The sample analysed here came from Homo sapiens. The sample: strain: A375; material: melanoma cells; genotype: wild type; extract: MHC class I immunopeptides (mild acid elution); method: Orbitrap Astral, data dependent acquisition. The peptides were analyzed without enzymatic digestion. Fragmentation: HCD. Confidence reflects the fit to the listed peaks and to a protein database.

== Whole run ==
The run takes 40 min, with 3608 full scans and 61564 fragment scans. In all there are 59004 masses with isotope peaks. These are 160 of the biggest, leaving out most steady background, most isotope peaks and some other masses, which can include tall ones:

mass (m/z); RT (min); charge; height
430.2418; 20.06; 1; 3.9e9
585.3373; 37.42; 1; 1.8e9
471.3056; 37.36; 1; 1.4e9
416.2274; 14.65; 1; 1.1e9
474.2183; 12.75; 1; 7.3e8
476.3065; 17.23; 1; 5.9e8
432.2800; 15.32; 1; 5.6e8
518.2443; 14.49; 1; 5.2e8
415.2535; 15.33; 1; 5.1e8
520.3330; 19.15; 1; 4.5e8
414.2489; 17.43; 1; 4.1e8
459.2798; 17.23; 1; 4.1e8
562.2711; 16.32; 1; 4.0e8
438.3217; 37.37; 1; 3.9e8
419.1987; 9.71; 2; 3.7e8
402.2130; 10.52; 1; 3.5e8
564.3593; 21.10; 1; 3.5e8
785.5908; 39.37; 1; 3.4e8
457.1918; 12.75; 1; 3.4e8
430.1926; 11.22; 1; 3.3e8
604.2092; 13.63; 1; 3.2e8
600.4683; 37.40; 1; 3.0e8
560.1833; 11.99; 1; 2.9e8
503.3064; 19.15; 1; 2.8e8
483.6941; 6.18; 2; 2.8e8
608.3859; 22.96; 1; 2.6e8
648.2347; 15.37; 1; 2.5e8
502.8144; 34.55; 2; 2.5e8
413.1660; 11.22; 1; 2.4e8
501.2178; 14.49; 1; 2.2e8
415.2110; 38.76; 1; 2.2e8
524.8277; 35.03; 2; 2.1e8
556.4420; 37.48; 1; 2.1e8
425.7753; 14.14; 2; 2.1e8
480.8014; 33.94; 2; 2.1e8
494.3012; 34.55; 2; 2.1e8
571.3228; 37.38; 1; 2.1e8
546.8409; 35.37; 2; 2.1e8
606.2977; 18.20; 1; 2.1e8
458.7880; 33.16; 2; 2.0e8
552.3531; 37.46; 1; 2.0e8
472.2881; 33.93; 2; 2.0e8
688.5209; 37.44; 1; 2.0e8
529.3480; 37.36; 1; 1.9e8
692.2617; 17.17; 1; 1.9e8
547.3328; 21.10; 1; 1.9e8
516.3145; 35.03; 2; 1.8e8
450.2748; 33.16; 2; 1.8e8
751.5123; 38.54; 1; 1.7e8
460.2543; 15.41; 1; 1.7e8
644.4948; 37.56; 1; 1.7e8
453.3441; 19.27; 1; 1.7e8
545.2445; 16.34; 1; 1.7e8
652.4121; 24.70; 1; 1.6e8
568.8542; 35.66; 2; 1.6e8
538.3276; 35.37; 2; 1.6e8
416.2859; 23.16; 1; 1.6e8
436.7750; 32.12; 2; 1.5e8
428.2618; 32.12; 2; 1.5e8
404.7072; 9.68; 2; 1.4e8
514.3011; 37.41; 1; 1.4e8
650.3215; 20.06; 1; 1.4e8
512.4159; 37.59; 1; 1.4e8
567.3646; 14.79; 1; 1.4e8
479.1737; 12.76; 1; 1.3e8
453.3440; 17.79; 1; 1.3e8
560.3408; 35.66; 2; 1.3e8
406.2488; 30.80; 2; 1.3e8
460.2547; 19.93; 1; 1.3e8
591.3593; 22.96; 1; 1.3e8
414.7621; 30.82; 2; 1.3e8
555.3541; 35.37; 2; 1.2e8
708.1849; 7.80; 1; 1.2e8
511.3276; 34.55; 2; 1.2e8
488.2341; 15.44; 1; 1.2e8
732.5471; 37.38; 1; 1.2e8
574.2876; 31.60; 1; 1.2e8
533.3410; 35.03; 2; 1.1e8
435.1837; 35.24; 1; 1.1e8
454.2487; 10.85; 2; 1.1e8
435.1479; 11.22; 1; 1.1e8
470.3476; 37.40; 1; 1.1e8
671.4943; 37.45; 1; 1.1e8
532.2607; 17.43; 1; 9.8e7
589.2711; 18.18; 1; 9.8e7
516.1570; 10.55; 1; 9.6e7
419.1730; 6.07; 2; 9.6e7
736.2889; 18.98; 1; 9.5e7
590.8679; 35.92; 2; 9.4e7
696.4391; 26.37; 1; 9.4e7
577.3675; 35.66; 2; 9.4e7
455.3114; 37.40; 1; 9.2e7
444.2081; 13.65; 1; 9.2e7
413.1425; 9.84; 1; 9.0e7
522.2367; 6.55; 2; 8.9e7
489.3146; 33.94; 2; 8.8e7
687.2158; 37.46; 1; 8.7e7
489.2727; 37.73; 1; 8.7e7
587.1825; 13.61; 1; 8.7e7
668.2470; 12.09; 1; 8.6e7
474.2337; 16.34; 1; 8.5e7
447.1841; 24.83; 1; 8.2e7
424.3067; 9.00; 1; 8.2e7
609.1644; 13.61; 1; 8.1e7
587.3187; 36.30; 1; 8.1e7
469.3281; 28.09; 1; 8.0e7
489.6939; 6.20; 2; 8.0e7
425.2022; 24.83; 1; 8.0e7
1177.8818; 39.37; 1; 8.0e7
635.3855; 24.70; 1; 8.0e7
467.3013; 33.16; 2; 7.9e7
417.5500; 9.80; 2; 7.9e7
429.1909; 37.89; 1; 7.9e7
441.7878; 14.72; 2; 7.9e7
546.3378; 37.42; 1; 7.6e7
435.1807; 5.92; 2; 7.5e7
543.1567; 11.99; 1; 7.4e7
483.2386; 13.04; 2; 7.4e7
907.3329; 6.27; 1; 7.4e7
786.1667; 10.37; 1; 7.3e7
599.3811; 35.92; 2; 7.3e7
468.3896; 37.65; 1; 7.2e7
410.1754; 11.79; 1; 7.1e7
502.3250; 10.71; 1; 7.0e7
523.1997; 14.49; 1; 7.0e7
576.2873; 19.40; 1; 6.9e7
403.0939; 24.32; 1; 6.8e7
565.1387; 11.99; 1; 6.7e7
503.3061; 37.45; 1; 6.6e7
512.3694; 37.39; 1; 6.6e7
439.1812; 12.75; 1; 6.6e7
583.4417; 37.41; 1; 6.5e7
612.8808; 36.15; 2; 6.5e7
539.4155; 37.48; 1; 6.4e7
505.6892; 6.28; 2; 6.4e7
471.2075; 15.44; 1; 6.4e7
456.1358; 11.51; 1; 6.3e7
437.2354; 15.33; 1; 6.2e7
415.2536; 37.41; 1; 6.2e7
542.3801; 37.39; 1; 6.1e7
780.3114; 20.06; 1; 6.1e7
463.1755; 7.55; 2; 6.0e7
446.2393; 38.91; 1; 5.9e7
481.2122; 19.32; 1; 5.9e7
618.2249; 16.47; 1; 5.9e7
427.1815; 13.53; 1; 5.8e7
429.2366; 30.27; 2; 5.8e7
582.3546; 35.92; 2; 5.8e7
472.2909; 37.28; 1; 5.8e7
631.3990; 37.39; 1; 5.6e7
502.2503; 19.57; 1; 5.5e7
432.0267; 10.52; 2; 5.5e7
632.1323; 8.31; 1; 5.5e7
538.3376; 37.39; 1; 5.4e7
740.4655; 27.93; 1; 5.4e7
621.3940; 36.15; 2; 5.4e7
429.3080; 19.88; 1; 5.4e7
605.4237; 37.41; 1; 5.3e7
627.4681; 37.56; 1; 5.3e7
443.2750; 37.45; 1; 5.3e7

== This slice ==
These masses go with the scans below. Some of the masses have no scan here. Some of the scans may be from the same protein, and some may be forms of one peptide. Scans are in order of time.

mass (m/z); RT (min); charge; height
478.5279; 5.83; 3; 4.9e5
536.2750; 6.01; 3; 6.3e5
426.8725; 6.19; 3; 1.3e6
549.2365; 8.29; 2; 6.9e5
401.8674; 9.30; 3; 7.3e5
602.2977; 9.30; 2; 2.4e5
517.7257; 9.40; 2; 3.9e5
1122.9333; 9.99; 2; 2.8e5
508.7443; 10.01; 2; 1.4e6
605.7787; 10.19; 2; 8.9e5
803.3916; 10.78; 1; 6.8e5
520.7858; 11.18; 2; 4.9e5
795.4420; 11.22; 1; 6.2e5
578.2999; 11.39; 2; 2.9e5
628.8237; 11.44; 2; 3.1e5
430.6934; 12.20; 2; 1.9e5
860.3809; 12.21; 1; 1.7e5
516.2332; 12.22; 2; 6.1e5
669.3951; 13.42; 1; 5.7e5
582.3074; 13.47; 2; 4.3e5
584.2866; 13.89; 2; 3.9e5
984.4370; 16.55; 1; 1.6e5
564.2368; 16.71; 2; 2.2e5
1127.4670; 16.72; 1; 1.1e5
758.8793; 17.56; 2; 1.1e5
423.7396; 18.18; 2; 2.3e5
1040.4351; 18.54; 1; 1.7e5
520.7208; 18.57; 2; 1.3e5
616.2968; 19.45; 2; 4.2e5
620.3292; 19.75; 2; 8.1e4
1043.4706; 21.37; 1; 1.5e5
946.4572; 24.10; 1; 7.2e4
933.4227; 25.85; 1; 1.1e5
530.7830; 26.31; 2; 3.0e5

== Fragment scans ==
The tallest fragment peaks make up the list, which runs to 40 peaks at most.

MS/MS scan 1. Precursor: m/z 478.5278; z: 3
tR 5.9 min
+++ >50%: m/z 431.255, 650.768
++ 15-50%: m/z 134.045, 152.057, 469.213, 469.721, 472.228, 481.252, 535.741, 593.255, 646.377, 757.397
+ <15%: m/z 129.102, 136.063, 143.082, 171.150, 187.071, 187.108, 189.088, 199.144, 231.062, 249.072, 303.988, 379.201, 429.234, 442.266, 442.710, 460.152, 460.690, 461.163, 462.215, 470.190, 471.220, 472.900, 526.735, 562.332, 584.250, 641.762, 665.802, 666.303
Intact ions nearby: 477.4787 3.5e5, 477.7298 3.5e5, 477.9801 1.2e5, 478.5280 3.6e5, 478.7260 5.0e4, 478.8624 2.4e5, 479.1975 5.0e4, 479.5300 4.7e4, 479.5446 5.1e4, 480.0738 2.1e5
Interpretation: KREPEDEGEDDD (prob. 90%)
Matched peaks:
b11^2: 650.768
b10^2: 593.255
y1: 134.045
b9^2: 535.741
y2-18: 231.062
b8^2: 471.220
b10-18^2: 584.250
y2: 249.072
b11-18^2: 641.762
b7^2: 442.710
b8-18^2: 462.215
b9-18^2: 526.735

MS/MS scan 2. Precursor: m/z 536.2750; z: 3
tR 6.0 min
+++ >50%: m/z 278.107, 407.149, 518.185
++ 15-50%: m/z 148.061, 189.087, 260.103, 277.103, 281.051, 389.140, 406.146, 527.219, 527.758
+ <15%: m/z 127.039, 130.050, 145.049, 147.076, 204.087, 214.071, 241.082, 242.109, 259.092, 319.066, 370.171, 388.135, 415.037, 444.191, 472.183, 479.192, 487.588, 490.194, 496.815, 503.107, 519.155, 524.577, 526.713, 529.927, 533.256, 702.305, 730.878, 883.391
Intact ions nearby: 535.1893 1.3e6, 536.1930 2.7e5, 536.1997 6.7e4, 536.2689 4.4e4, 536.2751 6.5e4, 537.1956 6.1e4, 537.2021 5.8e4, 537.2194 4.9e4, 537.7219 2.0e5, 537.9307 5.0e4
Interpretation: not identified

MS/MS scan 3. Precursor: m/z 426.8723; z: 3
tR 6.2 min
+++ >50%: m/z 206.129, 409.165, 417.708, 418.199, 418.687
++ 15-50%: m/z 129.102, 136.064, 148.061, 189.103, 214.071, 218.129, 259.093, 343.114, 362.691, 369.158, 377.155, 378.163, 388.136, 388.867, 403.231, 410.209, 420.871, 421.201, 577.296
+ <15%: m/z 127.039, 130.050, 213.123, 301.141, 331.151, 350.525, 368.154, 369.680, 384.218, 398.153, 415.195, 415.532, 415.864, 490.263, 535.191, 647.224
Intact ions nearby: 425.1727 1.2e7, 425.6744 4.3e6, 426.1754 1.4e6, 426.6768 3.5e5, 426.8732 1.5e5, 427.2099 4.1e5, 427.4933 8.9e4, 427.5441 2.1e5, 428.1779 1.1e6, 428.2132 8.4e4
Interpretation: TDRSQGGSSLRD (prob. 90%)
Matched peaks:
parent-17^3: 421.201
parent-18^3: 420.871
y3: 403.231
y8^2: 410.209
y5: 577.296
y4: 490.263

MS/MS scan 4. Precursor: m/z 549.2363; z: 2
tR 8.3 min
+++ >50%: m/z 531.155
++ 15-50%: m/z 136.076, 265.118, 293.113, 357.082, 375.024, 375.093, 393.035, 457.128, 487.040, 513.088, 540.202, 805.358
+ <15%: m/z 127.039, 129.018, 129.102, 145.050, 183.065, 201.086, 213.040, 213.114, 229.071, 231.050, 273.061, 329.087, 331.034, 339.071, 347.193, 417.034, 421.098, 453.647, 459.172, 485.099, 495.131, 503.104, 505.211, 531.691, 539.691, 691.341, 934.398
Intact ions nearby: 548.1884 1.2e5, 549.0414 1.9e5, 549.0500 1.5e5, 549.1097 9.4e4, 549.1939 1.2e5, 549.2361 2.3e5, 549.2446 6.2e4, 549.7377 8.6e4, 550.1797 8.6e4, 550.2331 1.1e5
Interpretation: YEDEDVKEA (prob. 90%)
Matched peaks:
imm(Y): 136.076
y7: 805.358
a2: 265.118
b2: 293.113
y2-18: 201.086
y3: 347.193
internal DEDV: 459.172
y8: 934.398

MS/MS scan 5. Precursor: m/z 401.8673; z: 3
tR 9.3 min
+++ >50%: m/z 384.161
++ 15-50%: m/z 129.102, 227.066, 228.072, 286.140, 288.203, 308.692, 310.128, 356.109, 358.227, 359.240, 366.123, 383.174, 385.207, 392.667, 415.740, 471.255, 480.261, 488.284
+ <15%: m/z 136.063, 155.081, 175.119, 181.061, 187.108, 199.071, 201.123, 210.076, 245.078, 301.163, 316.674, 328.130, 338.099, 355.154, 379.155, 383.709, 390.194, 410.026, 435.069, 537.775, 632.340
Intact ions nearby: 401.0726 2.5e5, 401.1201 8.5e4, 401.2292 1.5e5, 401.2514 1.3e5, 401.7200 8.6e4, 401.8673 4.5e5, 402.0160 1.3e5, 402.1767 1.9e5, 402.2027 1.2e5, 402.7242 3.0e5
Interpretation: EDEDVKEAIR (prob. 99%)
Matched peaks:
y6^2: 358.227
y7^2: 415.740
y5^2: 308.692
y4-17: 471.255
y4: 488.284
b3-18: 356.109
y8^2: 480.261
b2-18: 227.066
y3: 359.240
y2: 288.203
y1: 175.119
y9^2: 537.775
b2: 245.078

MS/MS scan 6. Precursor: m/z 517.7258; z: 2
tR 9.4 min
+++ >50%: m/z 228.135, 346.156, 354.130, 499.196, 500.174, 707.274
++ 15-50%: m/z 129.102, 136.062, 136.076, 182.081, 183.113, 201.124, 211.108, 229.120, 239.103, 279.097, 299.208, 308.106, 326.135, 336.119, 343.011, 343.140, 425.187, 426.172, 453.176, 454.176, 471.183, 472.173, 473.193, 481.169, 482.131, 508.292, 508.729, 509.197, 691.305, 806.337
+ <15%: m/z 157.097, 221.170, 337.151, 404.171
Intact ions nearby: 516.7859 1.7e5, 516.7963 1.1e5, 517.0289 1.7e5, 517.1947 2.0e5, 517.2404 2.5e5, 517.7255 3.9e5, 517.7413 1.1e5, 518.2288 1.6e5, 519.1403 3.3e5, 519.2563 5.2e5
Interpretation: EVDPTSHSY (prob. 90%)
Matched peaks:
y6^2: 346.156
b3-18: 326.135
imm(Y): 136.076
y7: 806.337
a2: 201.124
y6: 691.305
b2-18: 211.108
y1: 182.081
b2: 229.120
y6-18^2: 337.151

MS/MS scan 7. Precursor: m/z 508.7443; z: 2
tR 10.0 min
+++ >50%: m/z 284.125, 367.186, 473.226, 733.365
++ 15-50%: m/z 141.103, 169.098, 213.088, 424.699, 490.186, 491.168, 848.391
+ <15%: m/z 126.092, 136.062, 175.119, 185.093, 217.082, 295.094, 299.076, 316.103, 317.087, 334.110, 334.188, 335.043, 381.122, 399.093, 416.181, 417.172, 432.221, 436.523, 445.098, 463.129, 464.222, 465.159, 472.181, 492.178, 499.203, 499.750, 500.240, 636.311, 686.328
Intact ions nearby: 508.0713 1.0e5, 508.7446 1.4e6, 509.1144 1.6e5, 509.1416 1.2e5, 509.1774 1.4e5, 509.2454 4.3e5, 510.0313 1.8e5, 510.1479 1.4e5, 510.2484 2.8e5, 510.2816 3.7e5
Interpretation: APDPGFQER (prob. 99%)
Matched peaks:
y6: 733.365
y8^2: 473.226
b3: 284.125
y6^2: 367.186
internal PD: 213.088
y7: 848.391
y7^2: 424.699
a2: 141.103
b2: 169.098
y5: 636.311
internal PD-28: 185.093
y3: 432.221
y8-18^2: 464.222
y1: 175.119

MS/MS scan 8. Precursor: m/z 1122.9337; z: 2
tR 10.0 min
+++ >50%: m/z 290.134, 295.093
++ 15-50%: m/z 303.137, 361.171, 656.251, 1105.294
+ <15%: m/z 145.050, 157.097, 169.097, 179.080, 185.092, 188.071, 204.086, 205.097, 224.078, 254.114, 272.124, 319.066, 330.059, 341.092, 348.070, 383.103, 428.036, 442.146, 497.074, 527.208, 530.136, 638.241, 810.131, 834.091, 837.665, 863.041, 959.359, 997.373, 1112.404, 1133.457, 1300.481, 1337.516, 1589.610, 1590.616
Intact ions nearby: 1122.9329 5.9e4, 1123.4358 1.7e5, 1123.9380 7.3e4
Interpretation: GPGEDAEPDEDPQSEDSEAPSS (prob. 90%)
Matched peaks:
y3: 290.134
y4: 361.171
b7: 656.251
y15 13C: 1590.616
b11: 1112.404
y15: 1589.610
b7-18: 638.241
b10: 997.373
y11: 1133.457
b13: 1337.516
b6: 527.208
y3-18: 272.124

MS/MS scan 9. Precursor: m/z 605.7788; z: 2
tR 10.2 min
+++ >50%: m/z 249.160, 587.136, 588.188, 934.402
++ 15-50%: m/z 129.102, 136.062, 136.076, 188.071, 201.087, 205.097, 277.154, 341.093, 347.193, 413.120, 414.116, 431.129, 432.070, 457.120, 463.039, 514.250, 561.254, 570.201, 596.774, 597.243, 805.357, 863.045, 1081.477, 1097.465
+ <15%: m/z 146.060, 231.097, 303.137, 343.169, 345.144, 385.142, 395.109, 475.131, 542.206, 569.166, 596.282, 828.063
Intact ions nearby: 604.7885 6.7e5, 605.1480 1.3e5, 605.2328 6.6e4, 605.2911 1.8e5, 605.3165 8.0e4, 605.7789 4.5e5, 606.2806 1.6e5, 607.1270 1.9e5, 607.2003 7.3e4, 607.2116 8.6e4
Against scan 4, this peptide measures about 113.09 Da heavier. Recurring here: scan 4's y3, y7 and y8.
Interpretation: IYEDEDVKEA (prob. 99%)
Matched peaks:
a2: 249.160
y8: 934.402
b2: 277.154
imm(Y): 136.076
parent-18^2: 596.774
y3: 347.193
y9: 1097.465
b9^2: 561.254
y2-18: 201.087
y7: 805.357

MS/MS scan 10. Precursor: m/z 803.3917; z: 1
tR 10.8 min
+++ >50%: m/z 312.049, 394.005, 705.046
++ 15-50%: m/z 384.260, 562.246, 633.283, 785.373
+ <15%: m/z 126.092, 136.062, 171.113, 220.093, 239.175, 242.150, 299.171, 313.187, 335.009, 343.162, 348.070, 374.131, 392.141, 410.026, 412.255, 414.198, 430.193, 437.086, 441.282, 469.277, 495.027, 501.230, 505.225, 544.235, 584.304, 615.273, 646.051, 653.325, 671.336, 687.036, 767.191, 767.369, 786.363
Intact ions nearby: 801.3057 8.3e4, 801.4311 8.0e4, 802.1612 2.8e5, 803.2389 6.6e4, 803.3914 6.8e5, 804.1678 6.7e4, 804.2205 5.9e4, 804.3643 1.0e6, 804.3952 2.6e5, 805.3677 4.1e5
Interpretation: AVAGLGDSN (prob. 99%)
Matched peaks:
y7: 633.283
y6: 562.246
parent-18: 785.373
a5: 384.260
b5: 412.255
b4: 299.171
b7: 584.304
y5: 505.225
b8: 671.336
y4-18: 374.131
y4: 392.141
b6: 469.277
internal GLGD: 343.162
a6: 441.282
y7-18: 615.273
b8-18: 653.325
y2: 220.093
parent-17: 786.363
b2: 171.113
b3: 242.150
y6-18: 544.235

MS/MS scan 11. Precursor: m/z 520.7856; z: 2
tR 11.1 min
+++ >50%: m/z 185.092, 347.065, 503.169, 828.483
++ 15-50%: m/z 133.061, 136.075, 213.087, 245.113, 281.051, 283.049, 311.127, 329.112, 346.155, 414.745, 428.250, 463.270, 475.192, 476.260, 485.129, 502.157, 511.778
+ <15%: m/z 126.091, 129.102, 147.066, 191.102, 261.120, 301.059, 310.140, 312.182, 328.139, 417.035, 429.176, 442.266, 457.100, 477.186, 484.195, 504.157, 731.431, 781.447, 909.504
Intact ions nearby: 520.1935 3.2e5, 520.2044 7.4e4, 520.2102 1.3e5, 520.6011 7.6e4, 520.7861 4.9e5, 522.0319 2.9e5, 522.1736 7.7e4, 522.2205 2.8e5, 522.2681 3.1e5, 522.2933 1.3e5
Interpretation: DPPTTKPLTA (prob. 99%)
Matched peaks:
y8: 828.483
a2: 185.092
b2: 213.087
y8^2: 414.745
y9^2: 463.270
parent-18^2: 511.778
internal PTTK: 428.250
b9^2: 476.260
y2: 191.102
y7: 731.431
b3: 310.140

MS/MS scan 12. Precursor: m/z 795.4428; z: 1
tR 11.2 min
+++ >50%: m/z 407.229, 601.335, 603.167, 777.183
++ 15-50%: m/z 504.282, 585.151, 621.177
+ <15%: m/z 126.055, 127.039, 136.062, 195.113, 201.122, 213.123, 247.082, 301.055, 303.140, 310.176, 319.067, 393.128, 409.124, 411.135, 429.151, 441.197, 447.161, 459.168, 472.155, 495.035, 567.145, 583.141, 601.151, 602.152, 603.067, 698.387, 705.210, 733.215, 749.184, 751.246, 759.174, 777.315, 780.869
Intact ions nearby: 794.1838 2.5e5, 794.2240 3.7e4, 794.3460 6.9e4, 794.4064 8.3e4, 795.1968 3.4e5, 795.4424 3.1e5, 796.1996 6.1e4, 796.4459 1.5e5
Interpretation: PPPPPPPP (prob. 98%)
Matched peaks:
y6: 601.335
y4: 407.229
y5: 504.282
y3: 310.176
y2: 213.123
y7: 698.387
b2: 195.113

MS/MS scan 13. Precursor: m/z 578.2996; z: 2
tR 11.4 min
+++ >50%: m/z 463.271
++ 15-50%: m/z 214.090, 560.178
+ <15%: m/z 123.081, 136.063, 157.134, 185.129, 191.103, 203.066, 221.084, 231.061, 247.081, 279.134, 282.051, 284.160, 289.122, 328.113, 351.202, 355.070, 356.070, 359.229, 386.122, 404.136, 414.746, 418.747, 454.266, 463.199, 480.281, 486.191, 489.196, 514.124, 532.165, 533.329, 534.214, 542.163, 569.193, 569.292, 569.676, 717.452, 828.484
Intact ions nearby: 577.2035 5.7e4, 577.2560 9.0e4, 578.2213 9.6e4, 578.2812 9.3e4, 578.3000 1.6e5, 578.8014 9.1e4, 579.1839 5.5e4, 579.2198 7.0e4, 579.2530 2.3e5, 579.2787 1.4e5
Against scan 11, this peptide measures about 115.03 Da heavier. The peaks in common include scan 11's y2, y8, y8^2 and y9^2. Shifted by that mass: scan 11's b2 to 328.113 (b3 here).
Interpretation: DDPPTTKPLTA (prob. 90%)
Matched peaks:
y9^2: 463.271
y8: 828.484
y9-18^2: 454.266
b3: 328.113
y8^2: 414.746
y2: 191.103
a2: 203.066
b2: 231.061
parent-18^2: 569.292

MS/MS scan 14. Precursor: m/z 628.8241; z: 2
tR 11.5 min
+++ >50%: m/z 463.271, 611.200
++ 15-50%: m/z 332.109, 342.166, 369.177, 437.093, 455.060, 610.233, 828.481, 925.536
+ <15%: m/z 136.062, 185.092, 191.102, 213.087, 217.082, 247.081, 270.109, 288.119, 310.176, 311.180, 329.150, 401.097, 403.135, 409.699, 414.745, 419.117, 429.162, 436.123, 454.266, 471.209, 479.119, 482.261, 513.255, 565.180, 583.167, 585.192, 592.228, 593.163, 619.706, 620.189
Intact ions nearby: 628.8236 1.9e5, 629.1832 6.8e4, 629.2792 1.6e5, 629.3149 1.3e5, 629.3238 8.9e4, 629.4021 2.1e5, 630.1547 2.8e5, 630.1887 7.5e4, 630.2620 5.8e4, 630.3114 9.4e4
Against scan 13, the neutral mass is about 101.05 Da heavier. Shared peaks include scan 13's y2, y8, y8^2 and y9^2. Shifted by that mass: scan 13's b2 to 332.109 (b3 here), b3 to 429.162 (b4 here).
Interpretation: TDDPPTTKPLTA (prob. 90%)
Matched peaks:
y9^2: 463.271
y8: 828.481
y9: 925.536
b3: 332.109
b2: 217.082
y9-18^2: 454.266
y2: 191.102
b4: 429.162
y8^2: 414.745

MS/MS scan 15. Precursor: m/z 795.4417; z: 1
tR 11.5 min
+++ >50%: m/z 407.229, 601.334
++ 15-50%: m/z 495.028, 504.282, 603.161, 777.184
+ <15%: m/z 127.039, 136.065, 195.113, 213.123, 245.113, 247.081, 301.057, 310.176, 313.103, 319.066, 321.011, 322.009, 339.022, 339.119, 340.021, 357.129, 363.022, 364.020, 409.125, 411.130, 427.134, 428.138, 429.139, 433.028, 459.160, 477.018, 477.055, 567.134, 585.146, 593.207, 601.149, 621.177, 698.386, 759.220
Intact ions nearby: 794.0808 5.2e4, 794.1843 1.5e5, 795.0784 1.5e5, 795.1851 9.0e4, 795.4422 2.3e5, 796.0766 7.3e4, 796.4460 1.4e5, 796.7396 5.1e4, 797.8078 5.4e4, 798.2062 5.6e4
The same precursor as scan 12 and at about the same time. Shared peaks include that scan's b2, y2, y3, y4, y5, y6 and y7.
Interpretation: PPPPPPPP (prob. 98%)
Matched peaks:
y6: 601.334
y4: 407.229
y5: 504.282
y2: 213.123
y3: 310.176
y7: 698.386
b2: 195.113

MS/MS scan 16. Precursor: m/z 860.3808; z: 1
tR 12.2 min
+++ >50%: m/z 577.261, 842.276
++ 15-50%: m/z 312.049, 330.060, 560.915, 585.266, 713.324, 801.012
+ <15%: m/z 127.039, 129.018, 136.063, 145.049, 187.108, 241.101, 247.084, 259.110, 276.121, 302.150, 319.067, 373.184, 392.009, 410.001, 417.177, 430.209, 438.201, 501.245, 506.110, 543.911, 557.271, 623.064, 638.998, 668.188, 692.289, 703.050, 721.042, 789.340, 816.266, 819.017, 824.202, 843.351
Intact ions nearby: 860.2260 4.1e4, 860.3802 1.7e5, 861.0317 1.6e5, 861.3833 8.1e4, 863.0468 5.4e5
Compared with scan 7, the neutral mass is about 156.10 Da lighter. Moved by the same mass: that scan's y3 to 276.121 (y2 here), y6 to 577.261 (y5 here), y7 to 692.289 (y6 here).
Interpretation: APDPGFQE (prob. 99%)
Matched peaks:
y5: 577.261
b6: 585.266
b7: 713.324
y6: 692.289
b5: 438.201
parent-17: 843.351
y2: 276.121
internal PGFQ: 430.209
internal PGF: 302.150
y7: 789.340
a6: 557.271
internal DPGF: 417.177

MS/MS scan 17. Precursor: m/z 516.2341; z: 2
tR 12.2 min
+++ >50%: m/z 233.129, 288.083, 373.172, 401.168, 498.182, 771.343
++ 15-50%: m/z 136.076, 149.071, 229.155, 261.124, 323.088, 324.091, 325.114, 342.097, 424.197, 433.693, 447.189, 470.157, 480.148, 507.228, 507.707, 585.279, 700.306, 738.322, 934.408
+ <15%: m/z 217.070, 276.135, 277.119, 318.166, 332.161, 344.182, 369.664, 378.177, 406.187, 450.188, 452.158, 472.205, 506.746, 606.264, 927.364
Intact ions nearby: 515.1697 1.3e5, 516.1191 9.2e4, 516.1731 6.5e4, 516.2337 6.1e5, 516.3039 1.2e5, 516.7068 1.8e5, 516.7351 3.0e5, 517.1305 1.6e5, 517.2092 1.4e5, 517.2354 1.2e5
Interpretation: PYADGPHQF (prob. 99%)
Matched peaks:
a2: 233.129
y7: 771.343
b2: 261.124
y8: 934.408
imm(Y): 136.076
b8^2: 433.693
parent-18^2: 507.228
b7: 738.322
y5: 585.279
b4: 447.189
y6: 700.306
b3: 332.161
y2-17: 277.119
b7^2: 369.664
y2-18: 276.135

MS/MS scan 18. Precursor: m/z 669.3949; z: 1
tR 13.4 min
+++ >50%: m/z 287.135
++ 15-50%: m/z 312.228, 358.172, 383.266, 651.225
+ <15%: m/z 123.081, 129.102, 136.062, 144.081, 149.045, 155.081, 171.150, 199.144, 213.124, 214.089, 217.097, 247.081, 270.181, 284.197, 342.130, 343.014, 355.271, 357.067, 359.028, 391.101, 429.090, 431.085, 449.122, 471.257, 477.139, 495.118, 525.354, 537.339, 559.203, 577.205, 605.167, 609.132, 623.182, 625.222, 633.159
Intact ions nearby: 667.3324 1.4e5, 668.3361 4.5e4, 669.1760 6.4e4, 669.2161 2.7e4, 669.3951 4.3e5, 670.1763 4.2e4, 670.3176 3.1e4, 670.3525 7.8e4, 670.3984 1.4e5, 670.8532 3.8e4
Interpretation: VVLAPGGG (prob. 99%)
Matched peaks:
y4: 287.135
b3: 312.228
y5: 358.172
b4: 383.266
b2: 199.144
a4: 355.271
internal PG: 155.081
internal VLA: 284.197
y6: 471.257
b6: 537.339
a2: 171.150

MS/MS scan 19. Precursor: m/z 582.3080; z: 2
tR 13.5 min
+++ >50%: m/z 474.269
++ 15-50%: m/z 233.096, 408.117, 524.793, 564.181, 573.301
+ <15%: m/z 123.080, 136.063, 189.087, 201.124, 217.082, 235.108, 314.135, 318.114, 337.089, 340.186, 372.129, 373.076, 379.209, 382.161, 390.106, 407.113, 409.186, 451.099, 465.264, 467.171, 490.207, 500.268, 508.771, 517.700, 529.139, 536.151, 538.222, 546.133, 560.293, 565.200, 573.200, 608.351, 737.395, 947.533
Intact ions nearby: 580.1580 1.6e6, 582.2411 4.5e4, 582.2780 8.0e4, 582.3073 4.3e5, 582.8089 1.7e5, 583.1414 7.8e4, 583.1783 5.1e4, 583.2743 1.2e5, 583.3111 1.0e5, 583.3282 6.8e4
Interpretation: DTPLETKGRF (prob. 99%)
Matched peaks:
y8^2: 474.269
parent-18^2: 573.301
y9^2: 524.793
y8: 947.533
b2: 217.082
a2: 189.087
y5: 608.351
y6: 737.395
y8-18^2: 465.264
y3: 379.209
internal PLE: 340.186
b3: 314.135

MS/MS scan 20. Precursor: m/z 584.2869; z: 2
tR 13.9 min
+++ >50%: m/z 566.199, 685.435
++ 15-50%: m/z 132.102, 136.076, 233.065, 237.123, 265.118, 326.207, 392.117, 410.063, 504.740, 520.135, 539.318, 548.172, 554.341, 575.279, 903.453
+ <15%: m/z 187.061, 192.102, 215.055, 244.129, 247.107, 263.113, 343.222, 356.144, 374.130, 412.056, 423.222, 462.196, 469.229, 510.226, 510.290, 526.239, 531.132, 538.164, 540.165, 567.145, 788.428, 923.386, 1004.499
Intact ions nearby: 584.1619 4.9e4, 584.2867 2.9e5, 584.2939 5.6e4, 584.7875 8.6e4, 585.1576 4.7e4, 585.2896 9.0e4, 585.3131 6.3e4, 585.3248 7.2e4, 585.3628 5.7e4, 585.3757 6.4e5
Interpretation: YTDSNGREIL (prob. 99%)
Matched peaks:
imm(Y): 136.076
y8: 903.453
parent-18^2: 575.279
a2: 237.123
y1: 132.102
b2: 265.118
y7: 788.428
y9: 1004.499
b8^2: 462.196
b9-17^2: 510.226
internal DSNG: 374.130
b8: 923.386
b2-18: 247.107

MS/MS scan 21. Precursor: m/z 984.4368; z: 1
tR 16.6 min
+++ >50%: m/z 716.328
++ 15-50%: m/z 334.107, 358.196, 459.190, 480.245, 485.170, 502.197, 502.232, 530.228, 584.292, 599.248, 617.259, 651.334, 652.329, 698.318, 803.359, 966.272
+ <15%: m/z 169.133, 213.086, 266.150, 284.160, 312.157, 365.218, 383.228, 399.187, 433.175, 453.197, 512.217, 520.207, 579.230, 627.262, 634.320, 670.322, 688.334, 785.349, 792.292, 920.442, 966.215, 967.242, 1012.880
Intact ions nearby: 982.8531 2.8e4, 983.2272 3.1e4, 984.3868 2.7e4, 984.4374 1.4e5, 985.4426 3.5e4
Interpretation: AM[+15.9949]DPVSVSY (prob. 99%)
Matched peaks:
b7: 716.328
b5: 530.228
y6: 651.334
b6-18: 599.248
b7-18: 698.318
b8: 803.359
b3: 334.107
b6: 617.259
b7-64: 652.329
a5: 502.232
internal M[+15.9949]DPV: 459.190
internal DPV: 312.157
internal DPVS: 399.187
internal PVS: 284.160
b5-18: 512.217
internal PVSV: 383.228
a7: 688.334
b8-18: 785.349
internal PVS-18: 266.150
internal DP: 213.086

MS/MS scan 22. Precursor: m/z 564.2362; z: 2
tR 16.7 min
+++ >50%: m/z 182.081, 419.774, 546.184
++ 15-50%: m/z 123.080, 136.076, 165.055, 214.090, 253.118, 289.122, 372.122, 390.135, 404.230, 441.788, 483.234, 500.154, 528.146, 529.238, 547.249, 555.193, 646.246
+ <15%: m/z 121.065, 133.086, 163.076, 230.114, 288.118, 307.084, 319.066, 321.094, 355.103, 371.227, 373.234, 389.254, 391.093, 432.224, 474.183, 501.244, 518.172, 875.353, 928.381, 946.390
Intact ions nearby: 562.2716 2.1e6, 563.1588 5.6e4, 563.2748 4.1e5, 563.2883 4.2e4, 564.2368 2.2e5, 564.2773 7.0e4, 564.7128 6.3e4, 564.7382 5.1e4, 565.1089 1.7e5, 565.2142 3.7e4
Interpretation: ATDWGDTQAY (prob. 90%)
Matched peaks:
y1: 182.081
imm(Y): 136.076
y2: 253.118
b6: 646.246
b9: 946.390
b8: 875.353
b3: 288.118
b9-18: 928.381

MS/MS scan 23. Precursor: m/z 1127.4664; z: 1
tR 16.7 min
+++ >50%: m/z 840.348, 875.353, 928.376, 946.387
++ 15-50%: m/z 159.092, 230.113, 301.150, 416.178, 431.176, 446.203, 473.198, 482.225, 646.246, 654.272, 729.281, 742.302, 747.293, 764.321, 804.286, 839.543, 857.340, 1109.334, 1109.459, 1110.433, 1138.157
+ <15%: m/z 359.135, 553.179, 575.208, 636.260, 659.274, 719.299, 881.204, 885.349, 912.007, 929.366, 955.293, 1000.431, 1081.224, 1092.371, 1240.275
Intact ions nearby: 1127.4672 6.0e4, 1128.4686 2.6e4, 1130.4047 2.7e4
The same neutral mass as scan 22, in a different charge state and at about the same time. Shared peaks include scan 22's b6, b8 and b9.
Interpretation: ATDWGDTQAY (prob. 99%)
Matched peaks:
b9: 946.387
b8: 875.353
y7: 840.348
b9-18: 928.376
b6: 646.246
b7: 747.293
b7-18: 729.281
y6: 654.272
parent-18: 1109.459
internal TQA: 301.150
parent-17: 1110.433
imm(W): 159.092
y4: 482.225
internal DTQA: 416.178
b8-18: 857.340
internal TQ: 230.113
y6-18: 636.260
b9-17: 929.366
internal DWG: 359.135
a7: 719.299

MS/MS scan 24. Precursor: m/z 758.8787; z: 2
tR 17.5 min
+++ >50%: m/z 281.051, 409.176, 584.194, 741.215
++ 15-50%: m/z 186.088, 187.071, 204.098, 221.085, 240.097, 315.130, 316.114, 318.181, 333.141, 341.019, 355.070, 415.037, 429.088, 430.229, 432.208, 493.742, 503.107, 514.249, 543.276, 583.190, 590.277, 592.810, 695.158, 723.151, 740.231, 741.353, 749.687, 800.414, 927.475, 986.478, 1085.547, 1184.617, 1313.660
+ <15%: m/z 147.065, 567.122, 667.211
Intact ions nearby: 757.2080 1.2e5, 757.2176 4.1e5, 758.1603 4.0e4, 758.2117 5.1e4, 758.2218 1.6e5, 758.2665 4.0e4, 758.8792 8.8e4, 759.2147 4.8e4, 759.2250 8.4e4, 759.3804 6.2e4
Interpretation: STEKGSPLGEVVEQG (prob. 90%)
Matched peaks:
y2: 204.098
b11^2: 543.276
b11: 1085.547
b10: 986.478
b12: 1184.617
b13: 1313.660
b6: 590.277
y5-17: 514.249
b12^2: 592.810
y9: 927.475
y3-17: 316.114
y3: 333.141
b10^2: 493.742
b8: 800.414
y3-18: 315.130
y4: 432.208
y2-17: 187.071
y2-18: 186.088

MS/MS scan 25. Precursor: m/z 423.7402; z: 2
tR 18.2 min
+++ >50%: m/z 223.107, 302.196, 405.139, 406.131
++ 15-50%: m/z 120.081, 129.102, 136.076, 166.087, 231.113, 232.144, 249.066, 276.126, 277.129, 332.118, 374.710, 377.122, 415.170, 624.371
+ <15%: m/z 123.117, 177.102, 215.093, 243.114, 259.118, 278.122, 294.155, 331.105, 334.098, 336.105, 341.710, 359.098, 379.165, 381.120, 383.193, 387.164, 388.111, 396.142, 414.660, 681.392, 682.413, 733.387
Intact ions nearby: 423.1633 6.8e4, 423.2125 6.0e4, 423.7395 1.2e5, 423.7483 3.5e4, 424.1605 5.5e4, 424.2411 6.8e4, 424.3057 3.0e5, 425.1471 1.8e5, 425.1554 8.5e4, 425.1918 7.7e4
Interpretation: IKDPAVGF (prob. 90%)
Matched peaks:
y2: 223.107
y1: 166.087
imm(F): 120.081
b6: 624.371
y7: 733.387
b7: 681.392

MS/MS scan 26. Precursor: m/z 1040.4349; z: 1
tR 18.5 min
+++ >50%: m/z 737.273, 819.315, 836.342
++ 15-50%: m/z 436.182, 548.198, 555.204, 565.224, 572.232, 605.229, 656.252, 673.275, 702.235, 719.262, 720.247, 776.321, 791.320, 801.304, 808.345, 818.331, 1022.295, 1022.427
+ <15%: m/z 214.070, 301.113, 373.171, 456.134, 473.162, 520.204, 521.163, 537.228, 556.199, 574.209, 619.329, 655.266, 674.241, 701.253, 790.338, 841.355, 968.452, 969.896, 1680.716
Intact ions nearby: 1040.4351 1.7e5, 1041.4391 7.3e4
Interpretation: YTGNEGDVW (prob. 99%)
Matched peaks:
b8: 836.342
b7: 737.273
b8-17: 819.315
b8-18: 818.331
b5: 565.224
parent-18: 1022.427
b5-17: 548.198
b7-17: 720.247
y7: 776.321
b4: 436.182
a8: 808.345
b7-18: 719.262
a5: 537.228
internal GNE: 301.113

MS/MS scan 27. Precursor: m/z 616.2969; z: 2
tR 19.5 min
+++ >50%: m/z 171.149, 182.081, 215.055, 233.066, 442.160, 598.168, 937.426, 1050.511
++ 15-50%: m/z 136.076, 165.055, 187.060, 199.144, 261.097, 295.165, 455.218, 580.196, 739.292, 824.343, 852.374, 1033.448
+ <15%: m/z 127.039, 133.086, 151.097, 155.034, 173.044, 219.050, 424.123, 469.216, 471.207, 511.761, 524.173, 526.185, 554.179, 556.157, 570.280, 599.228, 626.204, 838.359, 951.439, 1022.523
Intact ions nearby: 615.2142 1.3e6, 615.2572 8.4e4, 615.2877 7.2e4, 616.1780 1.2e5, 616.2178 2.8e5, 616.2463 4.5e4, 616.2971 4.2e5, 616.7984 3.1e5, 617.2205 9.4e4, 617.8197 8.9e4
Interpretation: VVDEDHELIY (prob. 90%)
Matched peaks:
y1: 182.081
b8: 937.426
b9: 1050.511
a2: 171.149
b2: 199.144
imm(Y): 136.076
y8: 1033.448
b7: 824.343
y2: 295.165
b8^2: 469.216

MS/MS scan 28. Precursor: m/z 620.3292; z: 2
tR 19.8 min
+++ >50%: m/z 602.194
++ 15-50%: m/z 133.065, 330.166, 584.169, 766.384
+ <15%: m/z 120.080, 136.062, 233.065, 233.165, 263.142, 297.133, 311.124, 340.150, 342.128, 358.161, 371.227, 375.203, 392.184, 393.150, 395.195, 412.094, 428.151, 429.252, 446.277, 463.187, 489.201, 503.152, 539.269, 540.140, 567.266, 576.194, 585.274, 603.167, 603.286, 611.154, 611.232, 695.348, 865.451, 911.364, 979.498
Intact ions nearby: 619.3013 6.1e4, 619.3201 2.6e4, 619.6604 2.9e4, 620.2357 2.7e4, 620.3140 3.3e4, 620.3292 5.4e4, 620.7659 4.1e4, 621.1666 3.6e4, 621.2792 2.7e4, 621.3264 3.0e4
Interpretation: FLNVATAQGRY (prob. 90%)
Matched peaks:
y7: 766.384
imm(F): 120.080
y9: 979.498
a2: 233.165
y6: 695.348
b3: 375.203
y8: 865.451

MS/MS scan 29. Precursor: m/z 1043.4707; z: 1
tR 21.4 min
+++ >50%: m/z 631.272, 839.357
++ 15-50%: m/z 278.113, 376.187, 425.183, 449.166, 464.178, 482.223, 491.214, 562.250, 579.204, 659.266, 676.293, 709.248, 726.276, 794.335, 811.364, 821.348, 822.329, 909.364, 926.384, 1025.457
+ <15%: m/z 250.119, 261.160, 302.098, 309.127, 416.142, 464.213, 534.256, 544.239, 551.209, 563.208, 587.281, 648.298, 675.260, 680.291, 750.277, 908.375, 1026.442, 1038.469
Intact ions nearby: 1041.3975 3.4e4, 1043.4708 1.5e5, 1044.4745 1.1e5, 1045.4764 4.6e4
Interpretation: FIDDANYSV (prob. 99%)
Matched peaks:
b7: 839.357
b7-17: 822.329
b6-17: 659.266
b6: 676.293
b8-17: 909.364
internal NY: 278.113
internal DANY: 464.178
b4: 491.214
b5: 562.250
a7: 811.364
b7-18: 821.348
parent-18: 1025.457
y4: 482.223
b8: 926.384
b3: 376.187
internal DDAN: 416.142
internal DDA: 302.098
b5-18: 544.239
a5: 534.256
parent-17: 1026.442
internal NY-28: 250.119
b8-18: 908.375
y4-18: 464.213
b2: 261.160
a6: 648.298

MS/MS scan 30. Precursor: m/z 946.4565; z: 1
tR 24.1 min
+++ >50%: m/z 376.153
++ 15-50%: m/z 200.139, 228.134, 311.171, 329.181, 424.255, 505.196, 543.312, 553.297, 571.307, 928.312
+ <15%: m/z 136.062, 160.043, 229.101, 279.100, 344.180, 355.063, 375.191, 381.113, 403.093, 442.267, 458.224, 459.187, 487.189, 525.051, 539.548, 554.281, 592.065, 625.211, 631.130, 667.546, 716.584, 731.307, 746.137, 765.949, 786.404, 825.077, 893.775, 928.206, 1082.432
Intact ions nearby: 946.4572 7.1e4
Interpretation: NITLEPME (prob. 99%)
Matched peaks:
y3: 376.153
b4-18: 424.255
b5: 571.307
b3: 329.181
b2: 228.134
y4: 505.196
b5-18: 553.297
a2: 200.139
a5: 543.312
b5-17: 554.281
y2: 279.100
b4: 442.267
internal PM: 229.101
internal TLE: 344.180
y4-18: 487.189

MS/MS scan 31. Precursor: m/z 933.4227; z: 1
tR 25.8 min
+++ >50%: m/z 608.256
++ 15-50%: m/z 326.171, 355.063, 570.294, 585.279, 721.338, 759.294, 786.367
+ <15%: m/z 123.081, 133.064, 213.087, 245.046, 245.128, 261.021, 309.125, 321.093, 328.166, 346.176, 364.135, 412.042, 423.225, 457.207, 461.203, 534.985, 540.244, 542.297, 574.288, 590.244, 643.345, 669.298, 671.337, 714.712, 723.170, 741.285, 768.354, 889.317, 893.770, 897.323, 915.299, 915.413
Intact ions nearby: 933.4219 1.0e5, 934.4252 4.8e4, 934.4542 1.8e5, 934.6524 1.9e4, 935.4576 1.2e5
Interpretation: PDLPFTDE (prob. 99%)
Matched peaks:
y5: 608.256
b7: 786.367
y6: 721.338
b5: 570.294
b3: 326.171
internal PFTD: 461.203
b6: 671.337
internal PFT: 346.176
y5-18: 590.244
b2: 213.087
y3: 364.135
a5: 542.297
parent-18: 915.413
internal PF: 245.128
b7-18: 768.354
b4: 423.225
internal PFT-18: 328.166
a6: 643.345

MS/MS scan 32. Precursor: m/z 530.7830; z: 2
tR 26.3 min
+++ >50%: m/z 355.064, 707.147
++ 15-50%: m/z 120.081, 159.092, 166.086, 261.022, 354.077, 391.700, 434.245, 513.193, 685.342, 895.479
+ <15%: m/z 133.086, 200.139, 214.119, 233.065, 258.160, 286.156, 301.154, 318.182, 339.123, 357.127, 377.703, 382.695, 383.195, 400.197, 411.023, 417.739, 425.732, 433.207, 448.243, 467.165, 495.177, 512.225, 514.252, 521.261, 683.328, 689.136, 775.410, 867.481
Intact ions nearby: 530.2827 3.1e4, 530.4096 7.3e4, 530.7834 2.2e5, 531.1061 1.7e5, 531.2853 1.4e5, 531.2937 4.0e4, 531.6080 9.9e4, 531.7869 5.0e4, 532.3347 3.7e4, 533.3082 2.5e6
Interpretation: WVRGEGPIF (prob. 95%)
Matched peaks:
y1: 166.086
b7^2: 391.700
b8: 895.479
imm(F): 120.081
b6: 685.342
imm(W): 159.092
b8^2: 448.243
a8: 867.481
b7-18^2: 382.695
b2: 286.156
y7: 775.410
internal RGEG: 400.197
a2: 258.160

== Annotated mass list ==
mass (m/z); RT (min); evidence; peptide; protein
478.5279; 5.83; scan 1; KREPEDEGEDDD; ANP32A
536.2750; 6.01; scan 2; unknown; -
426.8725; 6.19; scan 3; TDRSQGGSSLRD; MAN2B1
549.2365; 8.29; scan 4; YEDEDVKEA; UQCRB
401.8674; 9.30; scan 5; EDEDVKEAIR; UQCRB
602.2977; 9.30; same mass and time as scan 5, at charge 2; EDEDVKEAIR; UQCRB
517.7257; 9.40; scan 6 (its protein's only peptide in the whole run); EVDPTSHSY; MAGEA11 (rests on one peptide)
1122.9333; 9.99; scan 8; GPGEDAEPDEDPQSEDSEAPSS; DHRS13
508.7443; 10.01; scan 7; APDPGFQER; DPP7
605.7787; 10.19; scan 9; IYEDEDVKEA; UQCRB
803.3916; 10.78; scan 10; AVAGLGDSN; DPP7
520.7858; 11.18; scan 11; DPPTTKPLTA; NDUFA12
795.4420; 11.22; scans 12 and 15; PPPPPPPP; ZFHX3 (or a close relative)
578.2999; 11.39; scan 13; DDPPTTKPLTA; NDUFA12
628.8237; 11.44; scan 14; TDDPPTTKPLTA; NDUFA12
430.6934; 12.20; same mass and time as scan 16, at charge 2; APDPGFQE; DPP7
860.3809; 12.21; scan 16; APDPGFQE; DPP7
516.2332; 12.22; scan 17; PYADGPHQF; MAN2B1
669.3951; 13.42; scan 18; VVLAPGGG; MAN2B1
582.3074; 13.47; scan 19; DTPLETKGRF; MAN2B1
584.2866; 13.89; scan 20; YTDSNGREIL; MAN2B1
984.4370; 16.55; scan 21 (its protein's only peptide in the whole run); AM[+15.9949]DPVSVSY; KLF3 (rests on one peptide)
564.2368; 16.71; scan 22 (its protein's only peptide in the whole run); ATDWGDTQAY; NUDT22 (rests on one peptide)
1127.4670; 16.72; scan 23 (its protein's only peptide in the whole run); ATDWGDTQAY; NUDT22 (rests on one peptide)
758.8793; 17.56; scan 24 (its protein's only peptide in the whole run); STEKGSPLGEVVEQG; DAP3 (rests on one peptide)
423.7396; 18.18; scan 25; IKDPAVGF; GBA1
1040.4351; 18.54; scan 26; YTGNEGDVW; DPP7
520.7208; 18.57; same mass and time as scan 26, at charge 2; YTGNEGDVW; DPP7
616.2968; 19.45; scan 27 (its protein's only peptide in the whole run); VVDEDHELIY; CHST11 (rests on one peptide)
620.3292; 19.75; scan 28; FLNVATAQGRY; MAN2B1
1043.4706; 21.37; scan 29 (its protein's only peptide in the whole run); FIDDANYSV; AZIN1 (rests on one peptide)
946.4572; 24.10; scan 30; NITLEPME; MAN2B1
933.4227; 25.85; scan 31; PDLPFTDE; DPP7
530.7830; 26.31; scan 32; WVRGEGPIF; DPP7

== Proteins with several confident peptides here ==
- Scans 3, 17, 18, 19, 20, 28 and 30: 7 peptides of Lysosomal alpha-mannosidase (MAN2B1, O00754). These scans cover residues 296-306, 379-387, 734-753, 795-806, 869-876 and 989-996 of its 1011 residues.
- Scans 4, 5 and 9: 3 peptides of Cytochrome b-c1 complex subunit 7 (UQCRB, P14927). These scans cover residues 38-49 of its 111 residues.
- Scans 7, 10, 16, 26, 31 and 32: 6 peptides of Dipeptidyl peptidase 2 (DPP7, Q9UHL4). These scans cover residues 26-34, 64-72, 74-82, 191-199 and 369-376 of its 492 residues.
- Scans 11, 13 and 14: 3 peptides of NADH dehydrogenase [ubiquinone] 1 alpha subcomplex subunit 12 (NDUFA12, Q9UI09). These scans cover residues 94-105 of its 145 residues.